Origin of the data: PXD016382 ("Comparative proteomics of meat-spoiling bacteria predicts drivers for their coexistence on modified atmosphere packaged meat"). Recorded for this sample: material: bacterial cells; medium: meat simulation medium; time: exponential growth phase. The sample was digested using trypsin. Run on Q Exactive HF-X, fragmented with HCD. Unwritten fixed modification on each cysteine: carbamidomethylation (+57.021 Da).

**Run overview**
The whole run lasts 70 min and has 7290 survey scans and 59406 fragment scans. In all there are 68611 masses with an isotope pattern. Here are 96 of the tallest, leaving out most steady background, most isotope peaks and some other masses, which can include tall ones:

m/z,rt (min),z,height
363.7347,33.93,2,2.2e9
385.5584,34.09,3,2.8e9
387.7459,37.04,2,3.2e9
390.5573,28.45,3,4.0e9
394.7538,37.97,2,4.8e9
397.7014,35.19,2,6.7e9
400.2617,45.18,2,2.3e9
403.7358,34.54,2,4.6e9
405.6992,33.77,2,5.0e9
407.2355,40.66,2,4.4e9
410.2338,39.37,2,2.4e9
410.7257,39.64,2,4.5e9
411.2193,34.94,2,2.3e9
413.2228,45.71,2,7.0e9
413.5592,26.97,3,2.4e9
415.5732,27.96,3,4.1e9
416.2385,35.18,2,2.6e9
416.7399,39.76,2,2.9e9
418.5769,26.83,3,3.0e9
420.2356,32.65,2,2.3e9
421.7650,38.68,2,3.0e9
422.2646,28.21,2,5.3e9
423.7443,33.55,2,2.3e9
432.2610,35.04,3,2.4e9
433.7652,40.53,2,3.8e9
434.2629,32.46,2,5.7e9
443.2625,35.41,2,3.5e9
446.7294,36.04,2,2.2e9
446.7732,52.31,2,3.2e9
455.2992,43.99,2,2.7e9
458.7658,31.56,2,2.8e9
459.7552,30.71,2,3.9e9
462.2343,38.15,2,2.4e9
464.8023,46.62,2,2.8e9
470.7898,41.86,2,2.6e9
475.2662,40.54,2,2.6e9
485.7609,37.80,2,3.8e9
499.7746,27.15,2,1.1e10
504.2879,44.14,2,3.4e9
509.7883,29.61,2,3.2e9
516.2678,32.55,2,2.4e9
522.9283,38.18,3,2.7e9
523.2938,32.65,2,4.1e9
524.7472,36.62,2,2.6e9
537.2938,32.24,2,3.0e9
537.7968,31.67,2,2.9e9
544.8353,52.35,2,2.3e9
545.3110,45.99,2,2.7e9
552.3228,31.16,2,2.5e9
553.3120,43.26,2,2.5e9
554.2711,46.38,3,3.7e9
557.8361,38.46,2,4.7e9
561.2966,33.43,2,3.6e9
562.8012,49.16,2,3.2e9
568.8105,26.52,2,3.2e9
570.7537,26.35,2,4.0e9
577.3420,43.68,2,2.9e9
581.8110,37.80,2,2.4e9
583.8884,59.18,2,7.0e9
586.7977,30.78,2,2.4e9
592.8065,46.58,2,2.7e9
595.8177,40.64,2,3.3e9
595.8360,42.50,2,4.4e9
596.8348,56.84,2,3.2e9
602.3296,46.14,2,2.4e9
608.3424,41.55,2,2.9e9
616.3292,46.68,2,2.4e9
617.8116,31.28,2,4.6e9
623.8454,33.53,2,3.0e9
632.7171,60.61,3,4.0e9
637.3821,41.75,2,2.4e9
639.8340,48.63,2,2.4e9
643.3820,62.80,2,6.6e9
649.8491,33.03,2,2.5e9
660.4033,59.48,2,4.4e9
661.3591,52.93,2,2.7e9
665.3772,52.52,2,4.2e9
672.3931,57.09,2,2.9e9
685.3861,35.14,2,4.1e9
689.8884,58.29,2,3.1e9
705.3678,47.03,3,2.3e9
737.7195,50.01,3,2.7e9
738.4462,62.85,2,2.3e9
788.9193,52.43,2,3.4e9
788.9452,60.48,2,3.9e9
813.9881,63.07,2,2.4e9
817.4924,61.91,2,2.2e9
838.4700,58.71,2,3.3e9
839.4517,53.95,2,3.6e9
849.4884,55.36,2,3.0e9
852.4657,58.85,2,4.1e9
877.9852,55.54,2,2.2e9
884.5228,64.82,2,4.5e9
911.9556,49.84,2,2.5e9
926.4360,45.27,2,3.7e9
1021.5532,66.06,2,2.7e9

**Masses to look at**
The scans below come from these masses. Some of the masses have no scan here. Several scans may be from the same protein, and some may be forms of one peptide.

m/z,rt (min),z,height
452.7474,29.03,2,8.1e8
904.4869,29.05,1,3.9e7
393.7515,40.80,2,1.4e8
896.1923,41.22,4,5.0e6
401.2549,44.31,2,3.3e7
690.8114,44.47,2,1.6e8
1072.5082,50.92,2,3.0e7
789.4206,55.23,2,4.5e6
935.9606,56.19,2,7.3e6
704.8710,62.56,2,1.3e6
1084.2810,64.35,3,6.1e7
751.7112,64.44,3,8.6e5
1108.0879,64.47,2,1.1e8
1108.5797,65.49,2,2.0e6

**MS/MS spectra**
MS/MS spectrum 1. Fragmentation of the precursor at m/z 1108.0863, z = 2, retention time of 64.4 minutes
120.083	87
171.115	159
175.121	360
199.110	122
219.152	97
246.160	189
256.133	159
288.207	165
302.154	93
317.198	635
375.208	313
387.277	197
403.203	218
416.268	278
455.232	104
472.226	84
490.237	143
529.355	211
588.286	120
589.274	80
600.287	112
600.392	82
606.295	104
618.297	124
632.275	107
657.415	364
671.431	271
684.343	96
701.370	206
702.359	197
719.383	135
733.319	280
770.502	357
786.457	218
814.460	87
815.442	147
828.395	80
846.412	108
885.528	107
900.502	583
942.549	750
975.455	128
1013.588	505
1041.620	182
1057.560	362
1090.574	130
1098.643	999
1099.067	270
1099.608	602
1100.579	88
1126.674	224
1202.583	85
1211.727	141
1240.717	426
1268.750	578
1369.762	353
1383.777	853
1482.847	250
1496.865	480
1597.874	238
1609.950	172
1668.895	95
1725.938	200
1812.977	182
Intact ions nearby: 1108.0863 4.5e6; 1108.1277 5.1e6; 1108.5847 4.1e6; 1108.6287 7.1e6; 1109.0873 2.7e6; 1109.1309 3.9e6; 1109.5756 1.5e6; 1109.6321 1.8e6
Sequence: TPGFSGADLENLLNEGALVAAR
Match confidence: near certain, 99%
Also possible: nothing close
Peak identities:
| m/z | ion |
|---|---|
| 120.083 | F immonium |
| 171.115 | a2 |
| 175.121 | y1 |
| 199.110 | b2 |
| 246.160 | y2 |
| 256.133 | b3 |
| 302.154 | internal PGF |
| 317.198 | y3 |
| 375.208 | a4 |
| 403.203 | b4 |
| 416.268 | y4 |
| 472.226 | b5-H2O |
| 490.237 | b5 |
| 529.355 | y5 |
| 600.287 | b7-H2O |
| 600.392 | y6 |
| 618.297 | b7 |
| 657.415 | y7 |
| 733.319 | b8 |
| 786.457 | y8 |
| 828.395 | b9-H2O |
| 846.412 | b9 |
| 900.502 | y9 |
| 975.455 | b10 |
| 1013.588 | y10 |
| 1057.560 | y21++ |
| 1126.674 | y11 |
| 1202.583 | b12 |
| 1240.717 | y12 |
| 1369.762 | y13 |
| 1482.847 | y14 |
| 1597.874 | y15 |
| 1725.938 | y17 |
| 1812.977 | y18 |

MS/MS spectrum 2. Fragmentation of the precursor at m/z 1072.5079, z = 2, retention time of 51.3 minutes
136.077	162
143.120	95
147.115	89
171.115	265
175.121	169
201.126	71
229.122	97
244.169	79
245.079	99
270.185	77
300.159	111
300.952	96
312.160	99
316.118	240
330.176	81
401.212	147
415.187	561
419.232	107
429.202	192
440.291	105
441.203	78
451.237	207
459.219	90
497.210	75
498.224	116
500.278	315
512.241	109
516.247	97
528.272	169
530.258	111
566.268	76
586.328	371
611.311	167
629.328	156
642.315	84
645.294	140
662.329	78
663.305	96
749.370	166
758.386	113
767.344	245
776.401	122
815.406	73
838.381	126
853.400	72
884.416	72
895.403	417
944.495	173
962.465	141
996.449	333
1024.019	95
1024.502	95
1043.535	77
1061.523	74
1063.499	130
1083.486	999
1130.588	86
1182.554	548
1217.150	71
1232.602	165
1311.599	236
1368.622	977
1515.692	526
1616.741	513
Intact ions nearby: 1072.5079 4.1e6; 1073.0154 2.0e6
Sequence: VAEDITFGEVSTGASNDFER
Match confidence: near certain, 99%
Also possible: nothing close
Peak identities:
| m/z | ion |
|---|---|
| 143.120 | a2 |
| 171.115 | b2 |
| 175.121 | y1 |
| 201.126 | internal DI-CO |
| 229.122 | internal DI |
| 245.079 | internal ED |
| 300.159 | b3 |
| 316.118 | internal AED |
| 415.187 | b4 |
| 419.232 | internal ITFG |
| 429.202 | internal AEDI |
| 451.237 | y3 |
| 500.278 | a5 |
| 528.272 | b5 |
| 566.268 | y4 |
| 611.311 | b6-H2O |
| 629.328 | b6 |
| 758.386 | b7-H2O |
| 767.344 | y6 |
| 815.406 | b8-H2O |
| 838.381 | y7 |
| 895.403 | y8 |
| 962.465 | b9 |
| 996.449 | y9 |
| 1061.523 | b10 |
| 1063.499 | parent-H2O++ |
| 1083.486 | y10 |
| 1182.554 | y11 |
| 1311.599 | y12 |
| 1368.622 | y13 |
| 1515.692 | y14 |
| 1616.741 | y15 |

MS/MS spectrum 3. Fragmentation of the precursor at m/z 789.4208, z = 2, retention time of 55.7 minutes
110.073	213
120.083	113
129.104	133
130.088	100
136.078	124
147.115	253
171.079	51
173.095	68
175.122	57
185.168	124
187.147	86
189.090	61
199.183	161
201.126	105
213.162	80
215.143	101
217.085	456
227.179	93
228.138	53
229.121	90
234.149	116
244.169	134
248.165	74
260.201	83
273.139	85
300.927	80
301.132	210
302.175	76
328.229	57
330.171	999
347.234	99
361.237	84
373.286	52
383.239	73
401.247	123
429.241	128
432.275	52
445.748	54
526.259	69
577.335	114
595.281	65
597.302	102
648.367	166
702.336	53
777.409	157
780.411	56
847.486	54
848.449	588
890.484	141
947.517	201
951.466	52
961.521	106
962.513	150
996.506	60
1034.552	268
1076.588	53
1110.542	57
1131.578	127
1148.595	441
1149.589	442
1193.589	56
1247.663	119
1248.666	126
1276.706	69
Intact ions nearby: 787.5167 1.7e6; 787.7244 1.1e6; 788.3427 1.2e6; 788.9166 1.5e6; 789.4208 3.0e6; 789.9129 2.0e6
Sequence: TDLVNSVAEATELSK selected as M+1
Match confidence: very likely, 90%
Also possible: nothing close
Peak identities:
| m/z | ion |
|---|---|
| 129.104 | y1-H2O |
| 130.088 | y1-NH3 |
| 147.115 | y1 |
| 173.095 | internal AT |
| 185.168 | internal LV-CO |
| 189.090 | a2 |
| 201.126 | internal LS |
| 213.162 | internal LV |
| 217.085 | b2 |
| 229.121 | internal DL |
| 234.149 | y2 |
| 302.175 | a3 |
| 330.171 | b3 |
| 347.234 | y3 |
| 401.247 | a4 |
| 429.241 | b4 |
| 526.259 | b5-NH3 |
| 648.367 | y6 |
| 777.409 | y7 |
| 780.411 | parent-NH3++ |
| 848.449 | y8 |
| 947.517 | y9 |
| 1034.552 | y10 |
| 1131.578 | y11-NH3 |
| 1148.595 | y11 |
| 1149.589 | y11 isotope |
| 1247.663 | y12 |
| 1248.666 | y12 isotope |

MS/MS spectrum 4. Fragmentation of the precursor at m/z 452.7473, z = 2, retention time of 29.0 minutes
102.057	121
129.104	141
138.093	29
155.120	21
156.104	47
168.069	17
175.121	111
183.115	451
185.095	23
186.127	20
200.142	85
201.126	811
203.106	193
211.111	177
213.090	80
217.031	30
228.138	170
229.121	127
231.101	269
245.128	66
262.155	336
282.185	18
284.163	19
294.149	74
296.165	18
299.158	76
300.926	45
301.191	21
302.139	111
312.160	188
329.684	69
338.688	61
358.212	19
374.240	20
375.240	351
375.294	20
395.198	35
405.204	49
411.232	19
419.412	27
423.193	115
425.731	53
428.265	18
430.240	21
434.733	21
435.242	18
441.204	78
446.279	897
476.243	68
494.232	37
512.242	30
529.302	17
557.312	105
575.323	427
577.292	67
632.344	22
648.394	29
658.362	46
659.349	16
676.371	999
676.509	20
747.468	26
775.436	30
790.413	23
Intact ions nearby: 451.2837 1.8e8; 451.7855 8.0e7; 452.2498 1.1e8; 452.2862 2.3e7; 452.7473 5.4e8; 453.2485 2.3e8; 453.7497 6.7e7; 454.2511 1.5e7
Sequence: EVTEAISR
Match confidence: near certain, 99%
Also possible: nothing close
Peak identities:
| m/z | ion |
|---|---|
| 102.057 | a1 |
| 175.121 | y1 |
| 201.126 | a2 |
| 203.106 | internal TE-CO |
| 211.111 | b2-H2O |
| 213.090 | internal TE-H2O |
| 229.121 | b2 |
| 231.101 | internal TE |
| 245.128 | y2-NH3 |
| 262.155 | y2 |
| 302.139 | internal TEA |
| 312.160 | b3-H2O |
| 329.684 | y6-H2O++ |
| 338.688 | y6++ |
| 358.212 | y3-NH3 |
| 375.240 | y3 |
| 428.265 | y4-H2O |
| 441.204 | b4-H2O |
| 446.279 | y4 |
| 512.242 | b5-H2O |
| 557.312 | y5-H2O |
| 575.323 | y5 |
| 658.362 | y6-H2O |
| 659.349 | y6-NH3 |
| 676.371 | y6 |
| 775.436 | y7 |

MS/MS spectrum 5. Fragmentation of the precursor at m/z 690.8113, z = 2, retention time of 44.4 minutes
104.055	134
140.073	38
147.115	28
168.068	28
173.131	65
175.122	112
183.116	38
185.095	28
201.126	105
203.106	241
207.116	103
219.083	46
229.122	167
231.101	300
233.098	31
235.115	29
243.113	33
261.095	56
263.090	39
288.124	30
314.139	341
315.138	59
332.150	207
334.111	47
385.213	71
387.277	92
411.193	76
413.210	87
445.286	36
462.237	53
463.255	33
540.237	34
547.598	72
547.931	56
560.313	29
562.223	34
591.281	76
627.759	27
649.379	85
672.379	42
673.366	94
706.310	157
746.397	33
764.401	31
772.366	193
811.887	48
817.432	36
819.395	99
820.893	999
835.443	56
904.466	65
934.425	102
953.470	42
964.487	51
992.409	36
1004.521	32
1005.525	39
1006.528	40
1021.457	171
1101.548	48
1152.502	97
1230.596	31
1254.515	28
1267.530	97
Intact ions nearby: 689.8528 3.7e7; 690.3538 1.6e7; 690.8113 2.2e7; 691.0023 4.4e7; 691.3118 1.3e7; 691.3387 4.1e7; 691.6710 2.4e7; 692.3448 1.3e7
Sequence: IDMSDIDEATDR
Match confidence: near certain, 99%
Also possible: nothing close
Peak identities:
| m/z | ion |
|---|---|
| 104.055 | M immonium |
| 175.122 | y1 |
| 201.126 | a2 |
| 229.122 | b2 |
| 288.124 | internal ATD |
| 334.111 | internal DMS |
| 462.237 | y4 |
| 562.223 | b5 |
| 591.281 | y5 |
| 706.310 | y6 |
| 819.395 | y7 |
| 934.425 | y8 |
| 1021.457 | y9 |
| 1152.502 | y10 |
| 1267.530 | y11 |
Probable second peptide in the scan: TETVPPTDEHEADFDIVR (3+), giving b2 231.101, b3 332.150, y3 387.277, y5 649.379, y6 764.401, y7 835.443, y8 964.487, y9 1101.548, y10 1230.596

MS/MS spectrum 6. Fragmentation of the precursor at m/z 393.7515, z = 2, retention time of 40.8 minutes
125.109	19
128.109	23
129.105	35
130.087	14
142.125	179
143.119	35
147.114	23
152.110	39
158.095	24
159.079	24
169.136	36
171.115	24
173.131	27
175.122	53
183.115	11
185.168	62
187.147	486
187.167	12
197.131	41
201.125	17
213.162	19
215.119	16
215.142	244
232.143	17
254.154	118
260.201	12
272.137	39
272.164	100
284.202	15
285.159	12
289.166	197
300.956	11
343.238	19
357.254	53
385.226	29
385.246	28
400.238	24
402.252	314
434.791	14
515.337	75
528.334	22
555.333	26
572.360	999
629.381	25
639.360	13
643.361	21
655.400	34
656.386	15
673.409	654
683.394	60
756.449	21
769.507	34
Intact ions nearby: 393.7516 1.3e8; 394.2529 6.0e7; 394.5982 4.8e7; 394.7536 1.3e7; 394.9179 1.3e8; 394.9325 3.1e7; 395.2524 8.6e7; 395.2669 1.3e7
Sequence: ITGLLGGR
Match confidence: near certain, 99%
Also possible: nothing close
Peak identities:
| m/z | ion |
|---|---|
| 143.119 | internal GL-CO |
| 158.095 | y1-NH3 |
| 159.079 | internal TG |
| 171.115 | internal GL |
| 175.122 | y1 |
| 187.147 | a2 |
| 197.131 | b2-H2O |
| 215.119 | y2-NH3 |
| 215.142 | b2 |
| 232.143 | y2 |
| 254.154 | b3-H2O |
| 272.137 | y3-NH3 |
| 272.164 | b3 |
| 284.202 | internal GLL |
| 289.166 | y3 |
| 357.254 | a4 |
| 385.226 | y4-NH3 |
| 385.246 | b4 |
| 402.252 | y4 |
| 515.337 | y5 |
| 555.333 | y6-NH3 |
| 572.360 | y6 |
| 655.400 | y7-H2O |
| 656.386 | y7-NH3 |
| 673.409 | y7 |

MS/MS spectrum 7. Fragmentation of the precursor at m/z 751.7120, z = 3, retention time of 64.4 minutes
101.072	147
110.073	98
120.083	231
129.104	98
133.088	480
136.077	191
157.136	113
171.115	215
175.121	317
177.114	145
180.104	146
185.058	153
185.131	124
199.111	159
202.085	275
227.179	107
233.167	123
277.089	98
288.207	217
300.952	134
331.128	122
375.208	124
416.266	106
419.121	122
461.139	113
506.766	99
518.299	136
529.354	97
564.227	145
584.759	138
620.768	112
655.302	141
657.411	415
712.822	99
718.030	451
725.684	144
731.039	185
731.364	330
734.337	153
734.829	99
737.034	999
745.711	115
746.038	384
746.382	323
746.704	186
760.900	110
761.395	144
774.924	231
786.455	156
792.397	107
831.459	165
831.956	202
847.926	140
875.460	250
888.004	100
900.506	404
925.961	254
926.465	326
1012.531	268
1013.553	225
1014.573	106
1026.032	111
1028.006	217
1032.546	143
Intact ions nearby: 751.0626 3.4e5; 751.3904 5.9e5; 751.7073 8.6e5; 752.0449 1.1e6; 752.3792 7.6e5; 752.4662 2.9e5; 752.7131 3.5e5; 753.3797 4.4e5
Sequence: TPGFSGADLENLLNEGALVAAR with a calcium ion in place of two protons (+37.947 Da) (unlocalised)
Match confidence: toss-up, 40%
Also possible: something else (toss-up, 60%)
Peak identities:
| m/z | ion |
|---|---|
| 120.083 | F immonium |
| 171.115 | a2 |
| 175.121 | y1 |
| 199.111 | b2 |
| 331.128 | internal SGAD |
| 416.266 | y4 |
| 529.354 | y5 |
| 657.411 | y7 |
| 718.030 | y21+++ |
| 745.711 | parent-H2O+++ |
| 746.038 | parent-NH3+++ |
| 760.900 | y14++ |
| 786.455 | y8 |
| 900.506 | y9 |
| 925.961 | y18++ |
| 926.465 | y18++ isotope |
| 1028.006 | y20++ |

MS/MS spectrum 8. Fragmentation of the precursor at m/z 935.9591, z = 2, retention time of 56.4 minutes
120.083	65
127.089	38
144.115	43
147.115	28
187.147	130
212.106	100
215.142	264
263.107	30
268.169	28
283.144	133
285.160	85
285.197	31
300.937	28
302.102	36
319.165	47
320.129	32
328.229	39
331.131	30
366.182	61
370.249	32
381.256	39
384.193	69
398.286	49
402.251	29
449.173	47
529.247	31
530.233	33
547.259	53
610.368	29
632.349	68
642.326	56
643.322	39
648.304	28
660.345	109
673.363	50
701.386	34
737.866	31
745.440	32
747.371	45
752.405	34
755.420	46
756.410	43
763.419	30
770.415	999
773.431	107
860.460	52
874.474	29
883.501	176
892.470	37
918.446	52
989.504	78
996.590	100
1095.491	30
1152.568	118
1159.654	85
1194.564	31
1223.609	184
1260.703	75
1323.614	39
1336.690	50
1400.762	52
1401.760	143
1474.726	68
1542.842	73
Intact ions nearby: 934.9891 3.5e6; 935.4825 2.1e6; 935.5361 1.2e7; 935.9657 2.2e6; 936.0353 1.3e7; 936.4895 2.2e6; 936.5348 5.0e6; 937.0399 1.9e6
Sequence: GFSDQIAYEIDTEVQR
Match confidence: very likely, 90%
Also possible: nothing close
Peak identities:
| m/z | ion |
|---|---|
| 120.083 | F immonium |
| 402.251 | y3 |
| 632.349 | y5 |
| 648.304 | b6 |
| 747.371 | y6 |
| 860.460 | y7 |
| 989.504 | y8 |
| 1152.568 | y9 |
| 1223.609 | y10 |
| 1336.690 | y11 |

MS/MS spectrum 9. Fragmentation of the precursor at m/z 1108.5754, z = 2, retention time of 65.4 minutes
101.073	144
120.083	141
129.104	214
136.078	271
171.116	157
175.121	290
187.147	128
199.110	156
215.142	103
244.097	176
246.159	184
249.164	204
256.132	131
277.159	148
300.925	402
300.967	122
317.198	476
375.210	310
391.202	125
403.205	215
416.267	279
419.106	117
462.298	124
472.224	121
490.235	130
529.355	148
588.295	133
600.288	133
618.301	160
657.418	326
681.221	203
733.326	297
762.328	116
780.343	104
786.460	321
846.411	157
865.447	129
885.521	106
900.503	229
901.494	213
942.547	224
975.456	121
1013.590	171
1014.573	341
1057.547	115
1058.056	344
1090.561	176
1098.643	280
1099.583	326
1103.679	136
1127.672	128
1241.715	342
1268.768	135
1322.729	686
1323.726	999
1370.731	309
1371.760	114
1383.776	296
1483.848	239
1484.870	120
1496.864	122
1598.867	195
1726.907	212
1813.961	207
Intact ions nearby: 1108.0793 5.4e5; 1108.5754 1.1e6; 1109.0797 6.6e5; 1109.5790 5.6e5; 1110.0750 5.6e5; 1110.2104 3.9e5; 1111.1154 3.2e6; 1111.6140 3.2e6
Compared with scan 1, the neutral mass is about 0.98 Da heavier. Recurring here: scan 1's b10, y1, y2, y3, y4, y5, y7 and y8. Shifted by that mass: that scan's y9 to 901.494, y10 to 1014.573, y15 to 1598.867, y17 to 1726.907, y18 to 1813.961.
Sequence: TPGFSGADLENLLN(+0.98)EGALVAAR
Match confidence: very likely, 85%
Also possible: TPGFSGADLEN(+0.98)LLNEGALVAAR (long shot, 10%)
Peak identities (top candidate):
| m/z | ion |
|---|---|
| 120.083 | F immonium |
| 171.116 | a2 |
| 175.121 | y1 |
| 199.110 | b2 |
| 244.097 | internal GAD |
| 246.159 | y2 |
| 256.132 | b3 |
| 317.198 | y3 |
| 375.210 | a4 |
| 403.205 | b4 |
| 416.267 | y4 |
| 472.224 | b5-H2O |
| 490.235 | b5 |
| 529.355 | y5 |
| 600.288 | b7-H2O |
| 618.301 | b7 |
| 657.418 | y7 |
| 733.326 | b8 |
| 786.460 | y8 |
| 846.411 | b9 |
| 901.494 | y9 |
| 975.456 | b10 |
| 1014.573 | y10 |
| 1058.056 | y21++ |
| 1099.583 | parent-H2O++ |
| 1598.867 | y15 |
| 1726.907 | y17 |
| 1813.961 | y18 |

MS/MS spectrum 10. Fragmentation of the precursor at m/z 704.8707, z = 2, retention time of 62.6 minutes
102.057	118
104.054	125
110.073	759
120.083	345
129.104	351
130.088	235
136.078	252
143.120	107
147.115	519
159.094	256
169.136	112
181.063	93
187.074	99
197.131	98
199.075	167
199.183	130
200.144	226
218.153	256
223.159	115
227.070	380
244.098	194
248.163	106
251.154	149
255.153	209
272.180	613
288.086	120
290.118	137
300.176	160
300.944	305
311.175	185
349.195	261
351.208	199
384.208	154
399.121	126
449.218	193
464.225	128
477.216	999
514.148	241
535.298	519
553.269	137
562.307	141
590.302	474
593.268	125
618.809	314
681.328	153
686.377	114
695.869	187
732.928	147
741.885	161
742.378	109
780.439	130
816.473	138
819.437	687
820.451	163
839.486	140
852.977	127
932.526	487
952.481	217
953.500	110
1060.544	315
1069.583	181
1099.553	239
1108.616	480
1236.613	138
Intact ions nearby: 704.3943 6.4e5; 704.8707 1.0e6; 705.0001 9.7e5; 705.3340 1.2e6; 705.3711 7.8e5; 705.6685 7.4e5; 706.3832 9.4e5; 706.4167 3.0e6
Sequence: EN(-17.03)IHIILEDMAK
Match confidence: likely, 70%
Also possible: something else (long shot, 30%)
Peak identities:
| m/z | ion |
|---|---|
| 102.057 | a1 |
| 104.054 | M immonium |
| 110.073 | H immonium |
| 129.104 | y1-H2O |
| 130.088 | y1-NH3 |
| 147.115 | y1 |
| 199.075 | a2 |
| 200.144 | y2-H2O |
| 218.153 | y2 |
| 223.159 | internal IH-CO |
| 227.070 | b2 |
| 251.154 | internal IH |
| 349.195 | y3 |
| 449.218 | a4 |
| 464.225 | y4 |
| 477.216 | b4 |
| 535.298 | y9++ |
| 562.307 | a5 |
| 590.302 | b5 |
| 593.268 | y5 |
| 695.869 | parent-H2O++ |
| 816.473 | b7 |
| 819.437 | y7 |
| 932.526 | y8 |
| 1060.544 | b9 |
| 1069.583 | y9 |

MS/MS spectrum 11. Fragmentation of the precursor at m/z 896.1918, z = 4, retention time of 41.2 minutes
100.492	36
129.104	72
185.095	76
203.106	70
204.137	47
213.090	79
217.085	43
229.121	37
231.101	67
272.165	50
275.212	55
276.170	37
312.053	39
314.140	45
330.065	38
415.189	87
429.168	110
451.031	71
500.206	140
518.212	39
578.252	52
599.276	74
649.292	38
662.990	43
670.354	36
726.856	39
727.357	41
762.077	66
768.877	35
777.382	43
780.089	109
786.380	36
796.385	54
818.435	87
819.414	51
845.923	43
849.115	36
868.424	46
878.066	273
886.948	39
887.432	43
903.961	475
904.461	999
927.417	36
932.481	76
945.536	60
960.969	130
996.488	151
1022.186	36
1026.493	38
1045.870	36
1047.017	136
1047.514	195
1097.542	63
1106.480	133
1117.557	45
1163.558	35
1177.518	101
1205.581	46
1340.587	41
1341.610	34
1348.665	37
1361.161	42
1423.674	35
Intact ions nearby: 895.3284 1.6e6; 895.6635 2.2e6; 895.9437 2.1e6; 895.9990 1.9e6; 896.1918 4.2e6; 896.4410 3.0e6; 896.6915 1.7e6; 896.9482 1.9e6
Sequence: ETTDAVDKPTIDTTTAETVNESTIDNPTTEDKK selected as M+1
Match confidence: very likely, 90%
Also possible: nothing close
Peak identities:
| m/z | ion |
|---|---|
| 129.104 | y1-H2O |
| 203.106 | a2 |
| 213.090 | b2-H2O |
| 231.101 | b2 |
| 275.212 | y2 |
| 314.140 | b3-H2O |
| 429.168 | b4-H2O |
| 500.206 | b5-H2O |
| 518.212 | b5 |
| 599.276 | b6-H2O |
| 786.380 | b15-H2O++ |
| 796.385 | y14++ |
| 818.435 | y7 |
| 845.923 | y15++ |
| 887.432 | y16-H2O++ |
| 932.481 | y8 |
| 960.969 | y17++ |
| 996.488 | y18++ |
| 1047.017 | y19++ |
| 1047.514 | y9 |
| 1097.542 | y20++ |
| 1117.557 | y31+++ |
| 1205.581 | y22++ |
| 1348.665 | y12 |
| 1361.161 | y25++ |

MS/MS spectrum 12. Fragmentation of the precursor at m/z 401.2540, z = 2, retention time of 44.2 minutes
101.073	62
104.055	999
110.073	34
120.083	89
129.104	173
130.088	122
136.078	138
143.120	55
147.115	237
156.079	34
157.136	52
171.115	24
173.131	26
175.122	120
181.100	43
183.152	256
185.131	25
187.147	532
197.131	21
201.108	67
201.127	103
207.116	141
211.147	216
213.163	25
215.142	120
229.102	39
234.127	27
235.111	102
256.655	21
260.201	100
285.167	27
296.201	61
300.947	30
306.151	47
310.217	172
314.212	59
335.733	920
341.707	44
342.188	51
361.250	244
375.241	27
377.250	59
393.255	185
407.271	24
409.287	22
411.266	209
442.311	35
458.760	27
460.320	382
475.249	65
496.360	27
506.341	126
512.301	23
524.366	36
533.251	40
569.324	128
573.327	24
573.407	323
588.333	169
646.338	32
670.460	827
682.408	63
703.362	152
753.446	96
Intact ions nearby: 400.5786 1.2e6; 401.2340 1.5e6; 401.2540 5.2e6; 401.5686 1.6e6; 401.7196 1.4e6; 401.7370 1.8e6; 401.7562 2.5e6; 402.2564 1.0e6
Sequence: MPIVTIK
Match confidence: near certain, 99%
Also possible: nothing close
Peak identities:
| m/z | ion |
|---|---|
| 104.055 | M immonium |
| 129.104 | y1-H2O |
| 130.088 | y1-NH3 |
| 147.115 | y1 |
| 173.131 | internal VT-CO |
| 183.152 | internal PI-CO |
| 201.108 | a2 |
| 201.127 | internal VT |
| 211.147 | internal PI |
| 213.163 | internal IV |
| 229.102 | b2 |
| 260.201 | y2 |
| 296.201 | internal IVT-H2O |
| 310.217 | internal PIV |
| 314.212 | internal IVT |
| 335.733 | y6++ |
| 342.188 | b3 |
| 361.250 | y3 |
| 411.266 | internal PIVT |
| 442.311 | y4-H2O |
| 460.320 | y4 |
| 573.407 | y5 |
| 670.460 | y6 |
Probable second peptide in the scan: TLAYALGHLSR (3+), giving y1 175.122, b2 215.142, y3 375.241, y4 512.301, y5 569.324, y6 682.408, y7 753.446

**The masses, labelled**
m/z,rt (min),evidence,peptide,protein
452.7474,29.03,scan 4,EVTEAISR,ywhB
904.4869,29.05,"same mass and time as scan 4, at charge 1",EVTEAISR,ywhB
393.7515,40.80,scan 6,ITGLLGGR,ftsH
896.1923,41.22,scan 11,ETTDAVDKPTIDTTTAETVNESTIDNPTTEDKK selected as M+1,ftsH
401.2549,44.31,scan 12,MPIVTIK,ywhB
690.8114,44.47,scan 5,IDMSDIDEATDR,ftsH
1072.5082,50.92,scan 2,VAEDITFGEVSTGASNDFER,ftsH
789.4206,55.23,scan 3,TDLVNSVAEATELSK selected as M+1,hbs
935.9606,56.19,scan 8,GFSDQIAYEIDTEVQR,ftsH
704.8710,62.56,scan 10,EN(-17.03)IHIILEDMAK (uncertain),"ywhB, if the peptide is right"
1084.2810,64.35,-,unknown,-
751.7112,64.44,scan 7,TPGFSGADLENLLNEGALVAAR with a calcium ion in place of two protons (+37.947 Da) (unlocalised) (only a guess),"ftsH, if the peptide is right"
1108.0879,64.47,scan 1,TPGFSGADLENLLNEGALVAAR,ftsH
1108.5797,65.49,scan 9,TPGFSGADLENLLN(+0.98)EGALVAAR (site uncertain),ftsH

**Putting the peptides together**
- Scans 1, 2, 5, 6, 8, 9 and 11: 6 peptides of ATP-dependent zinc metalloprotease FtsH (ftsH, A0A1D2KGM4). These scans cover residues 373-394, 400-411, 486-513, 554-569 and 644-676 of its 676 residues. Scan 7 may belong here too.
- Scans 4 and 12: 2 peptides of Tautomerase (ywhB, A0A1D2KNE5). These scans cover residues 1-7 and 23-30 of its 61 residues. Scan 10 may belong here too.